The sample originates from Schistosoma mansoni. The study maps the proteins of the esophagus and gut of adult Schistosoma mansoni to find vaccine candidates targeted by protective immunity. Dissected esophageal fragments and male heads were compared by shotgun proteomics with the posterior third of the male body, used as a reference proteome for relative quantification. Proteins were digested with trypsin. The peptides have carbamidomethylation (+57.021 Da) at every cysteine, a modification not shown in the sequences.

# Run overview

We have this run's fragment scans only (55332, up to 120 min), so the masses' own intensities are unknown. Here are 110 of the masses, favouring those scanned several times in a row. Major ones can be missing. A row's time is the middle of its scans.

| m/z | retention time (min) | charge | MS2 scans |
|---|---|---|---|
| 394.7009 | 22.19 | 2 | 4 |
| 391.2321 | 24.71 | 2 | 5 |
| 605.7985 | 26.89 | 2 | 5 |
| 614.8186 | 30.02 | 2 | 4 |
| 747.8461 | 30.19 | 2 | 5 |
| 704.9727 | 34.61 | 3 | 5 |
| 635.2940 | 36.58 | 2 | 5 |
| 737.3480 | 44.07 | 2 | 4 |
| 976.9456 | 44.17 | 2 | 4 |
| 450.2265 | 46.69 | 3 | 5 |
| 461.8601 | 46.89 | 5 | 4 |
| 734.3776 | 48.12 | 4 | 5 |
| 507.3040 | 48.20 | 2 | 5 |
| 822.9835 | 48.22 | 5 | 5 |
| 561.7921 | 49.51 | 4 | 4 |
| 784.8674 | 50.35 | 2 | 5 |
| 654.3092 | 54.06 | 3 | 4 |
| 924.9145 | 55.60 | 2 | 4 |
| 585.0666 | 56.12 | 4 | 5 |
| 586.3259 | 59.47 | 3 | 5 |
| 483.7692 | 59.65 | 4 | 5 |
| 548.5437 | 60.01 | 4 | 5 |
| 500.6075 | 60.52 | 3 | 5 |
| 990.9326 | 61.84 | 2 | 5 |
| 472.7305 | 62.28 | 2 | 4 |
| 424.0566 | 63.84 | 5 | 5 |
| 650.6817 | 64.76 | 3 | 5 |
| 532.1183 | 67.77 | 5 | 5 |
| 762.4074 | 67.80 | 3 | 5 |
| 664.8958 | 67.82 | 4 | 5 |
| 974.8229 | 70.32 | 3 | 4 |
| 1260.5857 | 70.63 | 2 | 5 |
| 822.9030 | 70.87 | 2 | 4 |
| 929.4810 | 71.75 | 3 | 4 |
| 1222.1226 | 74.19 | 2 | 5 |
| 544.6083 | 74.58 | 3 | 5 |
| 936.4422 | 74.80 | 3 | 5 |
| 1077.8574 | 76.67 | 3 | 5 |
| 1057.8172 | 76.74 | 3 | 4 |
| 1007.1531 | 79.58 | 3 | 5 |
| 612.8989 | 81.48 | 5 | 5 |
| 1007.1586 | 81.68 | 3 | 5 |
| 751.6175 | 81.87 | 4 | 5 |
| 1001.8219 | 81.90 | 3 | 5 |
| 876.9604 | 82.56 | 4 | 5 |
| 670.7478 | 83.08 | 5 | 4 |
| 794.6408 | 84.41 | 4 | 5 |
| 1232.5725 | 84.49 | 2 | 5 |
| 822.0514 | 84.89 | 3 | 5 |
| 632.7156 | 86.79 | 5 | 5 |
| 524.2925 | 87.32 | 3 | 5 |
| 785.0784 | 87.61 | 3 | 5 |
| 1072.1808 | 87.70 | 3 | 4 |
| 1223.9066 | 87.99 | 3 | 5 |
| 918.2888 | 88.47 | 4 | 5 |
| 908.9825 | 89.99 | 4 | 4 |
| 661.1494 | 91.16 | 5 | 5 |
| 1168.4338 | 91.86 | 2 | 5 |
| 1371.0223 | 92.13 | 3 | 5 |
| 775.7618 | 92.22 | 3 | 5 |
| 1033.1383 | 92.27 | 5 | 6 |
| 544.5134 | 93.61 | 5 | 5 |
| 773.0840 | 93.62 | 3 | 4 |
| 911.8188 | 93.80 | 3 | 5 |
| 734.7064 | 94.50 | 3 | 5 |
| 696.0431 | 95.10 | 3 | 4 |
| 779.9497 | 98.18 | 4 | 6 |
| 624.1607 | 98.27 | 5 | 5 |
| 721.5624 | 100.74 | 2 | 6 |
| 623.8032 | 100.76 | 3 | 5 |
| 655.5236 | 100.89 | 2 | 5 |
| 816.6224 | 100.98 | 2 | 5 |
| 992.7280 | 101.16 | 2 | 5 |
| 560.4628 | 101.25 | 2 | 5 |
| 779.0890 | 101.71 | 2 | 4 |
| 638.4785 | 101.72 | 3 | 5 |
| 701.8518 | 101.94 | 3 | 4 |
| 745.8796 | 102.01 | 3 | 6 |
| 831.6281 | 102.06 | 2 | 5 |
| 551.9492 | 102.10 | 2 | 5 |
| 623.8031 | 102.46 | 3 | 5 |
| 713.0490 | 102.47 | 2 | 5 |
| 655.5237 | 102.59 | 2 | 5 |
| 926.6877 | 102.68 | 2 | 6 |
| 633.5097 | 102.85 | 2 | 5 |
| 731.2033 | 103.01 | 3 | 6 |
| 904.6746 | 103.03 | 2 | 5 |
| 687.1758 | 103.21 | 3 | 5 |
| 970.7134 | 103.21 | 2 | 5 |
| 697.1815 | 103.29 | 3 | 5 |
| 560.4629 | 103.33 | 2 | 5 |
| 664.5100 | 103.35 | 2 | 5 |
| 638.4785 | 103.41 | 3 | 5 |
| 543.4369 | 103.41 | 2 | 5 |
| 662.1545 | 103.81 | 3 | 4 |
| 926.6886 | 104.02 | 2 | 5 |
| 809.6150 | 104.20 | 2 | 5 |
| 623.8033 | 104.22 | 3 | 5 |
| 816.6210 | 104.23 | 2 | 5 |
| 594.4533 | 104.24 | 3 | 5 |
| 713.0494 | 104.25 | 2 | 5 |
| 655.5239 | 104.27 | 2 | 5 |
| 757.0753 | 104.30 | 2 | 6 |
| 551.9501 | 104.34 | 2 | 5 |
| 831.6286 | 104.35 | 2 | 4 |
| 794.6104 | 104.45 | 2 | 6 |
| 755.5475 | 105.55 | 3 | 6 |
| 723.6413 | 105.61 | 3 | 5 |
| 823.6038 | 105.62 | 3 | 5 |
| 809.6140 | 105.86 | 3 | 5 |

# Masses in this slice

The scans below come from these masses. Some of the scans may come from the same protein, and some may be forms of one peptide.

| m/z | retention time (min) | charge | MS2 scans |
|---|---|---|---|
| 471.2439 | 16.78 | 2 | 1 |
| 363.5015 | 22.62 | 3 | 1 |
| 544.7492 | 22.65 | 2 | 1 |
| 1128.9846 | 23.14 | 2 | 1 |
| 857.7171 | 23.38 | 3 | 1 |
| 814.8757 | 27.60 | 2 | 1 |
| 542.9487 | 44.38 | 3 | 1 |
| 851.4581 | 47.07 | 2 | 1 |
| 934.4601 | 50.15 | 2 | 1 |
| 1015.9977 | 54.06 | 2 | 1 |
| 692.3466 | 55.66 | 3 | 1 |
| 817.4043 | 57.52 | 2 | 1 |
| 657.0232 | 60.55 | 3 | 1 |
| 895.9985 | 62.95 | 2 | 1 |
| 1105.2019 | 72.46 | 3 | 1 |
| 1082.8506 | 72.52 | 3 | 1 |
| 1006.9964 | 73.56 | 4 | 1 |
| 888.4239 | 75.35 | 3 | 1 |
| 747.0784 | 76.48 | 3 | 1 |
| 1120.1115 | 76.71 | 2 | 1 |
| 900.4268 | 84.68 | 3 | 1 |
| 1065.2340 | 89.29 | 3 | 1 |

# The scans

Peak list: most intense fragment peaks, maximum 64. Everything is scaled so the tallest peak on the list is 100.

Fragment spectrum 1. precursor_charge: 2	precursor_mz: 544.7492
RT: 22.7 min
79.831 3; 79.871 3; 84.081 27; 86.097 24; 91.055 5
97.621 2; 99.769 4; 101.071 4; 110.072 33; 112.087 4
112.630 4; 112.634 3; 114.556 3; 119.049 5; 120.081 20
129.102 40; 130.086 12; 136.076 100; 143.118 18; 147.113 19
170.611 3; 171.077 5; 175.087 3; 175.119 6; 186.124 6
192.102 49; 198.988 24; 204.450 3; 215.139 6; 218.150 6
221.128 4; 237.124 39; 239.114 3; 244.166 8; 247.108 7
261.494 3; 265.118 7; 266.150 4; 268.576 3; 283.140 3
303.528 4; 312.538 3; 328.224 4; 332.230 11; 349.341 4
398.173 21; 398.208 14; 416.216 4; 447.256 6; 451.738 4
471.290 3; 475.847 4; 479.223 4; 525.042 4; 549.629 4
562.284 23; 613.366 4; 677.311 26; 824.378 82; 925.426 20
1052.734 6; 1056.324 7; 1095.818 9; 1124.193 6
Proposed peptides:
1) YTFDDDGKK [0.99]
Protein: Hemicentin-1 (A0A5K4FDL1)
Fragment annotation:
84.081	immonium K-NH3
120.081	immonium F
129.102	y1-H2O
130.086	y1-NH3
136.076	immonium Y
147.113	y1
186.124	int(GK)
237.124	a2
247.108	b2-H2O
265.118	b2
332.230	y3
447.256	y4
562.284	y5
677.311	y6
824.378	y7
925.426	y8

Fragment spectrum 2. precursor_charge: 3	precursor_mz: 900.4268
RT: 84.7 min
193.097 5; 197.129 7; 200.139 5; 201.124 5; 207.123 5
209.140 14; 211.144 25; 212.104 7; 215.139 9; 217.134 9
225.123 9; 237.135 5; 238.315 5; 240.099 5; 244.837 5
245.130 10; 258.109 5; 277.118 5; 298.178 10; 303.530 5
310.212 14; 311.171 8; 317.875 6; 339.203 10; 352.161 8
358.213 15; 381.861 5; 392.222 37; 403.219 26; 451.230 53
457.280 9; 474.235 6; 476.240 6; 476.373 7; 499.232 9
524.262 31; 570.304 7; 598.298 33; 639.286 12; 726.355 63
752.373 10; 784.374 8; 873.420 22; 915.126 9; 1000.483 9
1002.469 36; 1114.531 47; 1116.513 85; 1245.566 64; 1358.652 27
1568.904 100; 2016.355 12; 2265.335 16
Proposed peptides:
1) HVDFVQFENPQLMNTFLDYWR [0.99]
Protein: Nuclear protein localization, putative (C4Q7T4)
Fragment annotation:
209.140	a2
212.104	int(NP)
237.135	b2
245.130	int(LM)
277.118	int(FE)
339.203	int(PQL)
352.161	b3
499.232	b4
524.262	y3
570.304	a5
598.298	b5
639.286	y4
726.355	b6
752.373	y5
784.374	b13-H2O^2
873.420	b7
1000.483	y7
1002.469	b8
1114.531	y8
1116.513	b9
1245.566	y9
1358.652	y10

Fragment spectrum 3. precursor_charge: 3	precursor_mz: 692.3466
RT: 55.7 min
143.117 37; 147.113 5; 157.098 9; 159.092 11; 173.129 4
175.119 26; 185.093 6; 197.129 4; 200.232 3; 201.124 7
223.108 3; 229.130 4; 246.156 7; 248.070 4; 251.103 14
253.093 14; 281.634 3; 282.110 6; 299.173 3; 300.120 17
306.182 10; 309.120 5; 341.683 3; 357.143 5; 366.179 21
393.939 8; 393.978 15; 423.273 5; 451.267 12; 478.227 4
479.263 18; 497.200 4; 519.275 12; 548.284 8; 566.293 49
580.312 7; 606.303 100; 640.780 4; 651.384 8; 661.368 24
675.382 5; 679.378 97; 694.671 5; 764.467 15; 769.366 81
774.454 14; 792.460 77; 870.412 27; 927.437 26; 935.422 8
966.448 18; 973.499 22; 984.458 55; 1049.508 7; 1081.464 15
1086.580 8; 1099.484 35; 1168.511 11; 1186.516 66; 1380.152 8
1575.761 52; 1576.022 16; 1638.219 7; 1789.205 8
Proposed peptides:
1) VTIHDLIPSDGGTYSCIAR [0.99]
Protein: Hemicentin-1 (A0A5K4FDL1)
Fragment annotation:
157.098	int(PS-CO)
173.129	a2
175.119	y1
185.093	int(PS)
201.124	b2
223.108	int(YS-CO)
229.130	y2-NH3
246.156	y2
248.070	int(SC)
251.103	int(YS)
253.093	int(HD)
282.110	int(PSD-H2O)
300.120	int(PSD)
357.143	int(PSDG)
366.179	int(IHD)
423.273	a4
451.267	b4
479.263	int(IHDL)
519.275	y4
548.284	b5-H2O
566.293	b5
606.303	y5
651.384	a6
661.368	b6-H2O
679.378	b6
764.467	a7
769.366	y6
774.454	b7-H2O
792.460	b7
870.412	y7
927.437	y8
966.448	y9-H2O
984.458	y9
1081.464	y10-H2O
1099.484	y10
1168.511	y11-H2O
1186.516	y11

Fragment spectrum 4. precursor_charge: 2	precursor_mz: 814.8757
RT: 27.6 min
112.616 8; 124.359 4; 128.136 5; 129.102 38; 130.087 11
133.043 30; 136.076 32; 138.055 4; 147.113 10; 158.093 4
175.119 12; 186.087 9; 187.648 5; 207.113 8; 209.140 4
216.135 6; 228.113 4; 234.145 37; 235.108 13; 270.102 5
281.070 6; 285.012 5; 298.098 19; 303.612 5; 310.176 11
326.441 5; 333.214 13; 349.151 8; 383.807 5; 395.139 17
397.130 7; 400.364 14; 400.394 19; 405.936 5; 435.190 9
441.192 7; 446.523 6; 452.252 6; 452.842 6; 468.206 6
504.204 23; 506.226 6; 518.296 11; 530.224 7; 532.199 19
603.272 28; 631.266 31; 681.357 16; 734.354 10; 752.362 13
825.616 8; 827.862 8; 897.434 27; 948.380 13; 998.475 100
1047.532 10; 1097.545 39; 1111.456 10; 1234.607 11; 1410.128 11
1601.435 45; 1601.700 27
Proposed peptides:
1) YACHVTSEYGQVSK [0.99]
Protein: Hemicentin-1 (A0A5K4FDL1)
Fragment annotation:
129.102	y1-H2O
130.087	y1-NH3
133.043	immonium C(cam)
136.076	immonium Y
147.113	y1
158.093	int(GQ-CO)
186.087	int(GQ)
207.113	a2
216.135	y2-H2O
234.145	y2
235.108	b2
270.102	int(CH-CO)
298.098	int(CH)
333.214	y3
349.151	int(YGQ)
395.139	b3
468.206	int(ACHV)
504.204	a4
518.296	y5
532.199	b4
603.272	a5
631.266	b5
681.357	y6
897.434	y8
998.475	y9
1097.545	y10
1111.456	b9
1234.607	y11

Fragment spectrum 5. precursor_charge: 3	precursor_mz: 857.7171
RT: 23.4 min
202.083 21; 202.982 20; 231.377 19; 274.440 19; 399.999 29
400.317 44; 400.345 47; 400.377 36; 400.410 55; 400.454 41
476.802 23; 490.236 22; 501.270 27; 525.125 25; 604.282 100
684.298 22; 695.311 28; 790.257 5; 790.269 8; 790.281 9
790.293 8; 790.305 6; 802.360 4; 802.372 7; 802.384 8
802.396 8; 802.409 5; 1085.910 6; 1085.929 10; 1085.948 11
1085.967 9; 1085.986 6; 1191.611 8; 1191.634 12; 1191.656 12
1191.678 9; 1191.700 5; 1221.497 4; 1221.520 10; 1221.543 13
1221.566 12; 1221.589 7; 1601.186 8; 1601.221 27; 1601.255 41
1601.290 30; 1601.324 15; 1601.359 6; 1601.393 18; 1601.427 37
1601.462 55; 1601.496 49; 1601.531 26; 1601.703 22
Proposed peptides:
1) GGSETAADKYQQNDSSSQINSNNR [0.60]
Protein: Nuclear protein localization, putative (C4Q7T4), if the peptide is right
Fragment annotation:
202.083	b3
490.236	y4
604.282	y5
1221.543	y11

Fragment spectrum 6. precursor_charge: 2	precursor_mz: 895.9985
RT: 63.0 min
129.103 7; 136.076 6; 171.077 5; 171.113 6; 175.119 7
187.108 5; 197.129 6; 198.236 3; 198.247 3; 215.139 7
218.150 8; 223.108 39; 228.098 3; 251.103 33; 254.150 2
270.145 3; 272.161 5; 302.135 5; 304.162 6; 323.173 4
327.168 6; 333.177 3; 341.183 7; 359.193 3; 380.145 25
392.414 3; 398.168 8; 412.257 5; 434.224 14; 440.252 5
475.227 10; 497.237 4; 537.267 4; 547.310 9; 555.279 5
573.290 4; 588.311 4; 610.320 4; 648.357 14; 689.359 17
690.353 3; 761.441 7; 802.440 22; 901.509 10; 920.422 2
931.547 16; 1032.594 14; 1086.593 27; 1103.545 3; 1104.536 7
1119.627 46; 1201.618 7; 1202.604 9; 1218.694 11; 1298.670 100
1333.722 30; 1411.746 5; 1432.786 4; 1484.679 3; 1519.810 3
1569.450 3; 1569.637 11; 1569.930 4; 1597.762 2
Proposed peptides:
1) LGTSVDVSTGLLTITDAK [0.90]
Protein: Hemicentin-1 (A0A5K4FDL1)
Fragment annotation:
129.103	y1-H2O
171.113	b2
218.150	y2
254.150	b3-H2O
272.161	b3
302.135	int(SVD)
333.177	y3
341.183	b4-H2O
359.193	b4
434.224	y4
440.252	b5-H2O
547.310	y5
555.279	b6-H2O
573.290	b6
648.357	y6
761.441	y7
931.547	y9
1032.594	y10
1119.627	y11
1218.694	y12
1333.722	y13
1432.786	y14
1519.810	y15

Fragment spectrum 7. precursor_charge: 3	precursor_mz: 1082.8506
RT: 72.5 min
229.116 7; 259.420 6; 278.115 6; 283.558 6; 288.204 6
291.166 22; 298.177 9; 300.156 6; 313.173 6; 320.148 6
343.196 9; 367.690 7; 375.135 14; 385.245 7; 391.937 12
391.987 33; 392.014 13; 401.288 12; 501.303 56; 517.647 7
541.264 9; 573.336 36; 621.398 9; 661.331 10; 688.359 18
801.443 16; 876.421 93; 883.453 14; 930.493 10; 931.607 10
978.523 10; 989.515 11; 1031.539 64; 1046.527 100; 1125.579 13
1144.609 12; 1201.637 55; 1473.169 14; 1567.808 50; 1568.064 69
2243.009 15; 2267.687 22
Proposed peptides:
1) AIGTPESNIIECVDIDECAIGISQCPIGSK [0.90]
Protein: Hemicentin-1 (A0A5K4FDL1)
Fragment annotation:
291.166	y3
343.196	b4
375.135	int(CVD)
501.303	y5
541.264	int(PESNI)
661.331	y6
876.421	y8
883.453	b9
978.523	b10-H2O
989.515	y9
1046.527	y10
1125.579	b11
Another precursor seems to contribute: TTPIILSTYNQDGSIEEGQGITEIDGDILR [z=3] - y2 288.204, b3 300.156, y3 401.288, y5 573.336, y6 688.359, y7 801.443, y8 930.493, y9 1031.539, y11 1201.637

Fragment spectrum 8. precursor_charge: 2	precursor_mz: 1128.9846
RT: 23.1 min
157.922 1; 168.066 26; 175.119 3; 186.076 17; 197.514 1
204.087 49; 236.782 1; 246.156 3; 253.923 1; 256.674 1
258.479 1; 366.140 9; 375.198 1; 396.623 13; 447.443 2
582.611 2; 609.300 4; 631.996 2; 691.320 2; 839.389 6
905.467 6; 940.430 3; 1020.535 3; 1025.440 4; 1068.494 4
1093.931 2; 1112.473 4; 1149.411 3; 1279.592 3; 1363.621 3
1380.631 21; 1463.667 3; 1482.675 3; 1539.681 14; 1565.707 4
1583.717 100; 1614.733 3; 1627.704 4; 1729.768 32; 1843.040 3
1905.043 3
Proposed peptides:
1) TPN[Glycan:HexNAc2Hex2Fuc1]QTTEAYEAR [0.90]
Protein: Hemicentin-1 (A0A5K4FDL1)
Fragment annotation:
168.066	oxonium HexNAc-2H2O
175.119	y1
186.076	oxonium HexNAc-H2O
204.087	oxonium HexNAc
246.156	y2
366.140	oxonium HexHexNAc
375.198	y3
609.300	y5
839.389	y7
940.430	y8
1068.494	y9
1279.592	y11
1380.631	Y0
1583.717	Y1
1729.768	Y1+Fuc

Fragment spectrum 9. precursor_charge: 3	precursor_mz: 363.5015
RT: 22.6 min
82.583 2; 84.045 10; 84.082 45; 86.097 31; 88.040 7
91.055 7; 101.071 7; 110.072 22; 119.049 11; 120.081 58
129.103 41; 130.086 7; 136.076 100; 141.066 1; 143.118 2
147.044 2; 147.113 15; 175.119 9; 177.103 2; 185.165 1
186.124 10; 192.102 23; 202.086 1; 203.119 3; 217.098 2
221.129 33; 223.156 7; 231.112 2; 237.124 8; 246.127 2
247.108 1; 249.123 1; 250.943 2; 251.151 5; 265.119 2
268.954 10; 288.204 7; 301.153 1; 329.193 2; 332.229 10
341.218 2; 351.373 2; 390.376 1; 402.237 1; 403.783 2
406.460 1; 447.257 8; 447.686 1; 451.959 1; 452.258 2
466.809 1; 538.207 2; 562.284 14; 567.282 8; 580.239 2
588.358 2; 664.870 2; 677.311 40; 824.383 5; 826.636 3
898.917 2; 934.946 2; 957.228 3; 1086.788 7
Same neutral mass as scan 1, at another charge and at about the same time. Recurring here: that scan's b2, y1, y3, y4, y5, y6 and y7.
Proposed peptides:
1) YTFDDDGKK [0.99]
Protein: Hemicentin-1 (A0A5K4FDL1)
Fragment annotation:
84.082	immonium K-NH3
88.040	immonium D
120.081	immonium F
129.103	y1-H2O
130.086	y1-NH3
136.076	immonium Y
147.113	y1
186.124	int(GK)
221.129	int(TF-CO)
231.112	int(TF-H2O)
237.124	a2
247.108	b2-H2O
249.123	int(TF)
265.119	b2
301.153	int(DGK)
332.229	y3
447.257	y4
562.284	y5
677.311	y6
824.383	y7

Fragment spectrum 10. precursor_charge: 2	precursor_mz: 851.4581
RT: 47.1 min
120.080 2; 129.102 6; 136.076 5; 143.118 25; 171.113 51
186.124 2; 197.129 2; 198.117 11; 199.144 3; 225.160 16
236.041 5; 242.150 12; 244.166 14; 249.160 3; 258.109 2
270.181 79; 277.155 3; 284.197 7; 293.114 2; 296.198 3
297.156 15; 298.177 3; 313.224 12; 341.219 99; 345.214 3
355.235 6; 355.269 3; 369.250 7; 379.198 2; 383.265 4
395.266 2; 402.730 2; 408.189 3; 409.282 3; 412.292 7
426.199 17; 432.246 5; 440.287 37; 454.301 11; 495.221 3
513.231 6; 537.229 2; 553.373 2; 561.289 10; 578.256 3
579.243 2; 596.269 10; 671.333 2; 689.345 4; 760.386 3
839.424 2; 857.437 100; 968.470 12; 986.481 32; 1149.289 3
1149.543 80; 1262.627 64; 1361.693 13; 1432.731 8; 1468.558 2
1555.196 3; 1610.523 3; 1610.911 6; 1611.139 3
Proposed peptides:
1) AVVAVIYEPAQESTPK [0.99]
Protein: Nuclear protein localization, putative (C4Q7T4)
Fragment annotation:
129.102	y1-H2O
136.076	immonium Y
143.118	a2
171.113	b2
199.144	int(VV)
244.166	y2
249.160	int(IY-CO)
258.109	int(QE)
270.181	b3
277.155	int(IY)
284.197	int(AVI)
293.114	int(YE)
297.156	int(PAQ)
313.224	a4
341.219	b4
345.214	y3
369.250	int(VVAV)
383.265	int(VAVI)
412.292	a5
426.199	int(EPAQ)
432.246	y4
440.287	b5
513.231	int(PAQES)
553.373	b6
561.289	y5
671.333	y6-H2O
689.345	y6
760.386	y7
839.424	y8-H2O
857.437	y8
968.470	y9-H2O
986.481	y9
1149.543	y10
1262.627	y11
1361.693	y12
1432.731	y13

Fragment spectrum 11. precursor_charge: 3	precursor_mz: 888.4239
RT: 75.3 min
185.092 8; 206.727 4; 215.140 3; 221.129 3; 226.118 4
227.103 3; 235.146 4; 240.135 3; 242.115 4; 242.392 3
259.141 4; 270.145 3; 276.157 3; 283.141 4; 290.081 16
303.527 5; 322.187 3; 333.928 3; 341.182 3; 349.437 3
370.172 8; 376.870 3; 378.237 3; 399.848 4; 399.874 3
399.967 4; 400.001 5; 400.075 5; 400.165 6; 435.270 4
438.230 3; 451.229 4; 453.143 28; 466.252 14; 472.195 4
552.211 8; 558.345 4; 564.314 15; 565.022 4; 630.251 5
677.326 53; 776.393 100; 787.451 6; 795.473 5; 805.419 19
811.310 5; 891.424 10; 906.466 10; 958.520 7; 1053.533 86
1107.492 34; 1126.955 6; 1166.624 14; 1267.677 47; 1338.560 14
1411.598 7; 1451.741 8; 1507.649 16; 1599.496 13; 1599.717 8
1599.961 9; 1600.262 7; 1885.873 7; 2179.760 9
Proposed peptides:
1) SPGQEMAMDSTFLTIFTKPEFER picked at isotope +1 [0.99]
Protein: Hemicentin-1 (A0A5K4FDL1)
Fragment annotation:
185.092	b2
226.118	y3^2
242.115	b3
283.141	int(PGQ)
370.172	b4
451.229	y3
630.251	b6
677.326	y5
805.419	y6
906.466	y7
1053.533	y8
1166.624	y9
1267.677	y10

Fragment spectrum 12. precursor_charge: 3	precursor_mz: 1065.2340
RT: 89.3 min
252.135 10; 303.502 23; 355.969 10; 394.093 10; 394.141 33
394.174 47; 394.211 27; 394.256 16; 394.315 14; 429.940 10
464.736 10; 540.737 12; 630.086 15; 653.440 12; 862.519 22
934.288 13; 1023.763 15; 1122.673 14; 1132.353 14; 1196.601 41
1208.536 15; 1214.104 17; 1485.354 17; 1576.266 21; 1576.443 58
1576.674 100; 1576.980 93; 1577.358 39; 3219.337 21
Proposed peptides:
1) VARPLPVEFLLTNMPTAFPIEPFYTMAK [0.60]
Protein: Nuclear protein localization, putative (C4Q7T4), if the peptide is right
Fragment annotation:
862.519	b8
1122.673	b10
1196.601	y10

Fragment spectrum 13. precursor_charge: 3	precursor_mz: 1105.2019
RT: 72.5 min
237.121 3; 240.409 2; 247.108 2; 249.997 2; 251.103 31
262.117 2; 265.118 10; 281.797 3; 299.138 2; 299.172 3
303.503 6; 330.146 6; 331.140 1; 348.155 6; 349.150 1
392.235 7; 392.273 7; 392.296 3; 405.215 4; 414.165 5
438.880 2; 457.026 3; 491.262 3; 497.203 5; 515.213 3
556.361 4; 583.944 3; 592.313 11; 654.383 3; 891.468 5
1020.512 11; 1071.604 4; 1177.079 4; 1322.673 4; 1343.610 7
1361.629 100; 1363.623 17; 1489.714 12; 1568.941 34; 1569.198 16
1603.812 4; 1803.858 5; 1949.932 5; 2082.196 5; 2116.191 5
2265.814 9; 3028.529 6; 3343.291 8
Proposed peptides:
1) SYYTTTESGLFIFNSLKPEDEGELTCIAK [0.90]
Protein: Hemicentin-1 (A0A5K4FDL1)
Fragment annotation:
237.121	int(YT-CO)
247.108	int(YT-H2O)
251.103	b2
262.117	int(FN)
265.118	int(YT)
331.140	int(FNS-H2O)
349.150	int(FNS)
405.215	int(SGLF)
414.165	b3
491.262	y4
497.203	b4-H2O
515.213	b4
592.313	y5
891.468	y8
1020.512	y9
1343.610	y12-H2O
1361.629	y12
1363.623	b12
1489.714	y13
1803.858	y16

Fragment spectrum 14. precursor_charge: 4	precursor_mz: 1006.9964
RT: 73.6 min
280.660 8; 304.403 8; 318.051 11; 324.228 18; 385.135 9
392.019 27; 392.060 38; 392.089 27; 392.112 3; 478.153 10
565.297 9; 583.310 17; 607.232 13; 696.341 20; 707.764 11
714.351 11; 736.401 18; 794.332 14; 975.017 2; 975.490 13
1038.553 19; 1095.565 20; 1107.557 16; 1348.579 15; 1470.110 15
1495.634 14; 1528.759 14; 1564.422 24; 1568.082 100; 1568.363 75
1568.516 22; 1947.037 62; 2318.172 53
Proposed peptides:
1) DGSPILMSPDGDYFVIQDQGQSLTVVRPTGDEVGIYR [0.60]
Protein: Hemicentin-1 (A0A5K4FDL1), if the peptide is right
Fragment annotation:
324.228	int(PIL)
385.135	int(PDGD)
565.297	b6-H2O
583.310	b6
696.341	b7-H2O
714.351	b7
736.401	y6
1095.565	y20^2
1348.579	b13
1495.634	b14
1947.037	y18
2318.172	y21

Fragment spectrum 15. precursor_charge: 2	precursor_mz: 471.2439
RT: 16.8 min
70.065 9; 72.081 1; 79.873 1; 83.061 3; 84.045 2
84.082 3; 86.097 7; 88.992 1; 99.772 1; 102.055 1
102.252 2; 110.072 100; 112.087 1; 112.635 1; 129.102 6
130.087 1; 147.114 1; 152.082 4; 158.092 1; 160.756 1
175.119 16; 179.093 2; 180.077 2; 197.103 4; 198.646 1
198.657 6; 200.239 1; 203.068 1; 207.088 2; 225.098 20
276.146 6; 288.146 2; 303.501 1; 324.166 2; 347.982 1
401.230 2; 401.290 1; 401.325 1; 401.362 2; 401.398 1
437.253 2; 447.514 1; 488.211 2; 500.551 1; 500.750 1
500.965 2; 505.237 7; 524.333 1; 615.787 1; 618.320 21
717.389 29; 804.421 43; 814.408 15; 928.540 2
Proposed peptides:
1) HSVISQDR [0.99]
Protein: Hemicentin-1 (A0A5K4FDL1)
Fragment annotation:
72.081	immonium V
84.045	immonium Q-NH3
86.097	immonium L/I
110.072	immonium H
112.087	immonium R-NH3
158.092	y1-NH3
175.119	y1
197.103	a2
207.088	b2-H2O
225.098	b2
324.166	b3
437.253	b4
488.211	y4-NH3
505.237	y4
618.320	y5
717.389	y6
804.421	y7

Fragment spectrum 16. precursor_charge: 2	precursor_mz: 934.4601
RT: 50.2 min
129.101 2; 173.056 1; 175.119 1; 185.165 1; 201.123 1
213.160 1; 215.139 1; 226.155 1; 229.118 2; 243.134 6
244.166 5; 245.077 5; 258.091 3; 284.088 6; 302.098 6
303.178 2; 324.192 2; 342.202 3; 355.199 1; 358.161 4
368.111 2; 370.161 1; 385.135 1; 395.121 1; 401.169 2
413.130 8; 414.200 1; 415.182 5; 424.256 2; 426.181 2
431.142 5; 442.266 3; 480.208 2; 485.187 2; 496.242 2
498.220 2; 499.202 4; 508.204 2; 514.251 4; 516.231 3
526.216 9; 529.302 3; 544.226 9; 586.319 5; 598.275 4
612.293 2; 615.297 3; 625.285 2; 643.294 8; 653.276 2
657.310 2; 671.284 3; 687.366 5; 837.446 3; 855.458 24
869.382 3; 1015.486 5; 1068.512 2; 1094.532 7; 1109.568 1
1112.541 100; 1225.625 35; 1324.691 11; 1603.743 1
Proposed peptides:
1) EGDELVLPCPATGSPTPK [0.99]
Protein: Hemicentin-1 (A0A5K4FDL1)
Fragment annotation:
129.101	y1-H2O
173.056	int(GD)
185.165	int(LV-CO)
213.160	int(LV)
215.139	int(EL-CO)
226.155	y2-H2O
243.134	int(EL)
244.166	y2
245.077	int(DE)
258.091	int(PC)
284.088	b3-H2O
302.098	b3
324.192	int(ELV-H2O)
342.202	int(ELV)
358.161	int(DEL)
413.130	b4-H2O
414.200	int(PATGS)
415.182	int(GDEL)
424.256	y4-H2O
426.181	int(PCPA)
431.142	b4
442.266	y4
516.231	a5
526.216	b5-H2O
529.302	y5
544.226	b5
586.319	y6
615.297	a6
625.285	b6-H2O
643.294	b6
687.366	y7
837.446	y9-H2O
855.458	y9
1015.486	y10
1094.532	y11-H2O
1112.541	y11
1225.625	y12
1324.691	y13

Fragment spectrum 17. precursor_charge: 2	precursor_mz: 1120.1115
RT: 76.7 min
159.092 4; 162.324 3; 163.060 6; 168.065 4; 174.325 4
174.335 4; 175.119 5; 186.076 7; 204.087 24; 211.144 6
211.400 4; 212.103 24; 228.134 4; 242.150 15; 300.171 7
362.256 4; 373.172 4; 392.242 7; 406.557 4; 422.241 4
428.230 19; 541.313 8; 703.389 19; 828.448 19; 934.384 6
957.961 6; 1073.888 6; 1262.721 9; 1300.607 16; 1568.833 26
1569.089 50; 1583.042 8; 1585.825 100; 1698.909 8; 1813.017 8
Proposed peptides:
1) IQWLLPSGQLITADQPGVFR [0.90]
Protein: Hemicentin-1 (A0A5K4FDL1)
Fragment annotation:
159.092	immonium W
175.119	y1
211.144	int(LP)
242.150	b2
300.171	int(WL)
428.230	b3
541.313	b4
703.389	y6
1585.825	y15
1698.909	y16

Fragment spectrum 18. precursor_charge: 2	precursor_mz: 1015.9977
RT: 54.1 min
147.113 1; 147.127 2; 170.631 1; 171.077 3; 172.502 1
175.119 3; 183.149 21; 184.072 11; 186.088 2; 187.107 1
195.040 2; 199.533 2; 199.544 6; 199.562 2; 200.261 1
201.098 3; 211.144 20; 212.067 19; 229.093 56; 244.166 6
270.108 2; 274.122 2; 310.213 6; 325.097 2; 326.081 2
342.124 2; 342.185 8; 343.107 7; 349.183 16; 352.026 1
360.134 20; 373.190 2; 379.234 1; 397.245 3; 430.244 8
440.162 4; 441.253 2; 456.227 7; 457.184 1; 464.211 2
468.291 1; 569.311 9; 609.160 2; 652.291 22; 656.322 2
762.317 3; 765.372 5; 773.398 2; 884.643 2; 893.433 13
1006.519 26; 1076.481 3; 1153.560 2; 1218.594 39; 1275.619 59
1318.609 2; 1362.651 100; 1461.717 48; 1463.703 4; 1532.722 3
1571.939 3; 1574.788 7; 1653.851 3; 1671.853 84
Proposed peptides:
1) NNMPIVSGPDIQISTDSSR [0.99]
Protein: Hemicentin-1 (A0A5K4FDL1)
Fragment annotation:
175.119	y1
183.149	int(PI-CO)
187.107	int(VS)
201.098	a2
211.144	int(PI)
212.067	b2-NH3
229.093	b2
270.108	int(GPD)
310.213	int(PIV)
342.124	b3-H2O
342.185	int(MPI)
343.107	b3-NH3
349.183	y3
360.134	b3
397.245	int(PIVS)
440.162	b4-NH3
441.253	int(MPIV)
456.227	int(NMPI)
457.184	b4
464.211	y4
652.291	y6
765.372	y7
893.433	y8
1006.519	y9
1218.594	y11
1275.619	y12
1362.651	y13
1461.717	y14
1574.788	y15
1653.851	y16-H2O
1671.853	y16

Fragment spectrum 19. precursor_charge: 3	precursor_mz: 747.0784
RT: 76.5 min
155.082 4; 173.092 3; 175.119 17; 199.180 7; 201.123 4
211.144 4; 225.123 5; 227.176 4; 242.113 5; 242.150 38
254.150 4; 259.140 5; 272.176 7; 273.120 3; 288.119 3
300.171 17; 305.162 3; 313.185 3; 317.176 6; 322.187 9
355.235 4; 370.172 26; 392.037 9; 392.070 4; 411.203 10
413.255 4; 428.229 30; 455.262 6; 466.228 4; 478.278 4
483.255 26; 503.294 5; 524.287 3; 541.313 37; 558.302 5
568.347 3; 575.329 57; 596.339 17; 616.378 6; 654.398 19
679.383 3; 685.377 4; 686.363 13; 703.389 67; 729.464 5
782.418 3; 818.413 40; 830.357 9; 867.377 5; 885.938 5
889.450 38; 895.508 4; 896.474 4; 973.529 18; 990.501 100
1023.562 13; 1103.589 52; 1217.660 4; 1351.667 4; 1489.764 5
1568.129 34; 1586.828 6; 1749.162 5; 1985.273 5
Same neutral mass as scan 17, at another charge and at about the same time. Shared peaks include scan 17's b2, b3, b4, y1 and y6.
Proposed peptides:
1) IQWLLPSGQLITADQPGVFR [0.99]
Protein: Hemicentin-1 (A0A5K4FDL1)
Fragment annotation:
155.082	int(PG)
173.092	int(TA)
175.119	y1
199.180	int(LL-CO)
211.144	int(LP)
225.123	b2-NH3
227.176	int(LL)
242.113	int(PSG)
242.150	b2
254.150	int(PGV)
272.176	int(WL-CO)
273.120	int(SGQ)
288.119	int(TAD)
300.171	int(WL)
305.162	y2-NH3
322.187	y2
355.235	int(QLI)
370.172	int(PSGQ)
411.203	b3-NH3
413.255	int(WLL)
428.229	b3
478.278	y4
483.255	int(PSGQL)
524.287	b4-NH3
541.313	b4
558.302	y5-NH3
575.329	y5
596.339	int(PSGQLI)
654.398	b5
686.363	y6-NH3
703.389	y6
818.413	y7
889.450	y8
895.508	b8
990.501	y9
1023.562	b9
1103.589	y10

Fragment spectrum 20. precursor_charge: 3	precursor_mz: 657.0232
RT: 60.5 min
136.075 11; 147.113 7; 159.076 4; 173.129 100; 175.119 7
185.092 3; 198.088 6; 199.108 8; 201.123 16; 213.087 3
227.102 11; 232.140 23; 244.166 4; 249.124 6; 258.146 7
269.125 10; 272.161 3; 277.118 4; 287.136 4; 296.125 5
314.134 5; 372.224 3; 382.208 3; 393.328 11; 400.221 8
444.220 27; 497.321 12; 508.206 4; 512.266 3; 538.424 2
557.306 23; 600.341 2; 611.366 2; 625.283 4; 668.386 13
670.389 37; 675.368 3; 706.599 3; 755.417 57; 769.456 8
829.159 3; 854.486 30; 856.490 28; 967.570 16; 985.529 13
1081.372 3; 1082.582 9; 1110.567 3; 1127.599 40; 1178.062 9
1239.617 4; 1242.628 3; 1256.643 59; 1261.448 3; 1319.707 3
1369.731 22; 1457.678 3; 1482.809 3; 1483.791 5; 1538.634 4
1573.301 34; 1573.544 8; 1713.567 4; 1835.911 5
Proposed peptides:
1) TVGASALLECLVSGNPRPK [0.95]
Protein: Hemicentin-1 (A0A5K4FDL1)
Fragment annotation:
147.113	y1
159.076	int(AS)
173.129	a2
201.123	b2
244.166	y2
258.146	b3
269.125	int(GNP)
272.161	int(SAL)
287.136	int(GASA)
497.321	y4
600.341	b7
611.366	y5
668.386	y6
755.417	y7
854.486	y8
967.570	y9
1110.567	y10-NH3
1127.599	y10
1239.617	y11-NH3
1256.643	y11
1369.731	y12
1482.809	y13

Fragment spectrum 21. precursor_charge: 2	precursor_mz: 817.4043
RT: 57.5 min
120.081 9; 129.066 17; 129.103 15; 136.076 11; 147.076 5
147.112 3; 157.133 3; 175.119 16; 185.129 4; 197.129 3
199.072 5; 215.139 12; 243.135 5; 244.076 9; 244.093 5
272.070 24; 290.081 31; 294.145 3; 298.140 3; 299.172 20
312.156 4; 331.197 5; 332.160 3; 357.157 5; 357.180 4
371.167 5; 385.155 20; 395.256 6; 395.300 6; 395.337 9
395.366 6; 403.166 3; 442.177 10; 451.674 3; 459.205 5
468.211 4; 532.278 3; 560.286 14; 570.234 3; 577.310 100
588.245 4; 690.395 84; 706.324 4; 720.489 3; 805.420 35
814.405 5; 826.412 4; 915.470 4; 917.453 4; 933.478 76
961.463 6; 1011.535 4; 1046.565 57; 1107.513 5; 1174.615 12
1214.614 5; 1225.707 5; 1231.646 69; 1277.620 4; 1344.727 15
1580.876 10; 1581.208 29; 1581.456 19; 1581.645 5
Proposed peptides:
1) ECLGQIQDIPSFAR [0.99]
Protein: Nuclear protein localization, putative (C4Q7T4)
Fragment annotation:
120.081	immonium F
175.119	y1
244.093	int(QD)
272.070	b2-H2O
290.081	b2
299.172	int(LGQ)
332.160	int(PSF)
357.180	int(IQD)
385.155	b3-H2O
403.166	b3
442.177	b4-H2O
459.205	int(CLGQ)
560.286	y5-NH3
570.234	b5-H2O
577.310	y5
588.245	b5
690.395	y6
805.420	y7
915.470	y8-H2O
933.478	y8
1046.565	y9
1174.615	y10
1214.614	y11-NH3
1231.646	y11
1344.727	y12

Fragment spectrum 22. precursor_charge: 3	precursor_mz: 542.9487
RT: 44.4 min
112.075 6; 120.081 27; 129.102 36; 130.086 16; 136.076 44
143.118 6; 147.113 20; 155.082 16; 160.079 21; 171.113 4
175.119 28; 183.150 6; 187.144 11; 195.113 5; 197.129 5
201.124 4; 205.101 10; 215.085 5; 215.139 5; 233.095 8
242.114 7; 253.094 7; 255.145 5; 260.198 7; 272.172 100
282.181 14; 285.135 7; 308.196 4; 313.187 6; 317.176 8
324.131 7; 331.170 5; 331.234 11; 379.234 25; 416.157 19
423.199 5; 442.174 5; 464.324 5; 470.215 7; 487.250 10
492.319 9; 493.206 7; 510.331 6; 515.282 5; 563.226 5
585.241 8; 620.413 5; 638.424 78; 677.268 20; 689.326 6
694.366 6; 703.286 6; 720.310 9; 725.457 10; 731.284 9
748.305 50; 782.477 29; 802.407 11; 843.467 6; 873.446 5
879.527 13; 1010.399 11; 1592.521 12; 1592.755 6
Proposed peptides:
1) YDHFNAPGSPPLAIK [0.99]
Protein: Nuclear protein localization, putative (C4Q7T4)
Fragment annotation:
120.081	immonium F
129.102	y1-H2O
130.086	y1-NH3
136.076	immonium Y
147.113	y1
155.082	int(PG)
195.113	int(PP)
242.114	int(PGS)
253.094	int(DH)
260.198	y2
282.181	int(PLA)
285.135	int(HF)
308.196	int(PPL)
331.234	y3
379.234	int(PPLA)
416.157	b3
470.215	int(HFNA)
492.319	int(PPLAI)
563.226	b4
638.424	y6
677.268	b5
720.310	a6
725.457	y7
731.284	b6-NH3
748.305	b6
782.477	y8
879.527	y9

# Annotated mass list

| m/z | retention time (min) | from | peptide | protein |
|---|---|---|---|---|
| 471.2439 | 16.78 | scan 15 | HSVISQDR | Hemicentin-1 (A0A5K4FDL1) |
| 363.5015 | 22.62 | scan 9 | YTFDDDGKK | Hemicentin-1 (A0A5K4FDL1) |
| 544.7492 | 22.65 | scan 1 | YTFDDDGKK | Hemicentin-1 (A0A5K4FDL1) |
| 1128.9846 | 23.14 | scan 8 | TPN[Glycan:HexNAc2Hex2Fuc1]QTTEAYEAR | Hemicentin-1 (A0A5K4FDL1) |
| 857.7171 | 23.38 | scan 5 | GGSETAADKYQQNDSSSQINSNNR (uncertain) | Nuclear protein localization, putative (C4Q7T4), if the peptide is right |
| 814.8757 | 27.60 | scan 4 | YACHVTSEYGQVSK | Hemicentin-1 (A0A5K4FDL1) |
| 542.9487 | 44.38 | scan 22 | YDHFNAPGSPPLAIK | Nuclear protein localization, putative (C4Q7T4) |
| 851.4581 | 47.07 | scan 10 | AVVAVIYEPAQESTPK | Nuclear protein localization, putative (C4Q7T4) |
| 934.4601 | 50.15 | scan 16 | EGDELVLPCPATGSPTPK | Hemicentin-1 (A0A5K4FDL1) |
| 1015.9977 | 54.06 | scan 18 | NNMPIVSGPDIQISTDSSR | Hemicentin-1 (A0A5K4FDL1) |
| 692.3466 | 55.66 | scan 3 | VTIHDLIPSDGGTYSCIAR | Hemicentin-1 (A0A5K4FDL1) |
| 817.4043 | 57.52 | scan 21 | ECLGQIQDIPSFAR | Nuclear protein localization, putative (C4Q7T4) |
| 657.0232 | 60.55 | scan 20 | TVGASALLECLVSGNPRPK | Hemicentin-1 (A0A5K4FDL1) |
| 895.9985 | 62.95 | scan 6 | LGTSVDVSTGLLTITDAK | Hemicentin-1 (A0A5K4FDL1) |
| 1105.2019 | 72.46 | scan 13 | SYYTTTESGLFIFNSLKPEDEGELTCIAK | Hemicentin-1 (A0A5K4FDL1) |
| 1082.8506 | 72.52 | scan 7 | AIGTPESNIIECVDIDECAIGISQCPIGSK | Hemicentin-1 (A0A5K4FDL1) |
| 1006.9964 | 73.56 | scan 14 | DGSPILMSPDGDYFVIQDQGQSLTVVRPTGDEVGIYR (uncertain) | Hemicentin-1 (A0A5K4FDL1), if the peptide is right |
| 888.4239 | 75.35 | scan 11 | SPGQEMAMDSTFLTIFTKPEFER picked at isotope +1 | Hemicentin-1 (A0A5K4FDL1) |
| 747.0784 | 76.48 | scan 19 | IQWLLPSGQLITADQPGVFR | Hemicentin-1 (A0A5K4FDL1) |
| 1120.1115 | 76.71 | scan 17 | IQWLLPSGQLITADQPGVFR | Hemicentin-1 (A0A5K4FDL1) |
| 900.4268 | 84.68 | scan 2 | HVDFVQFENPQLMNTFLDYWR | Nuclear protein localization, putative (C4Q7T4) |
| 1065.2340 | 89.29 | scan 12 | VARPLPVEFLLTNMPTAFPIEPFYTMAK (uncertain) | Nuclear protein localization, putative (C4Q7T4), if the peptide is right |

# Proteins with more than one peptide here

- Scans 1, 3, 4, 6, 7, 8, 9, 11, 13, 15, 16, 17, 18, 19 and 20: 13 peptides of Hemicentin-1 (A0A5K4FDL1). These scans cover residues 1908-1921, 1946-1964, 2041-2058, 2092-2099, 2178-2196, 2478-2486, 2550-2567, 2628-2647, 2737-2765, 2838-2891 and 3945-3974 of its 4331 residues. Scan 14 may belong here too.
- Scans 2, 10, 21 and 22: 4 peptides of Nuclear protein localization, putative (C4Q7T4). These scans cover residues 226-246, 260-290 and 495-508 of its 692 residues. Scans 5 and 12 may belong here too.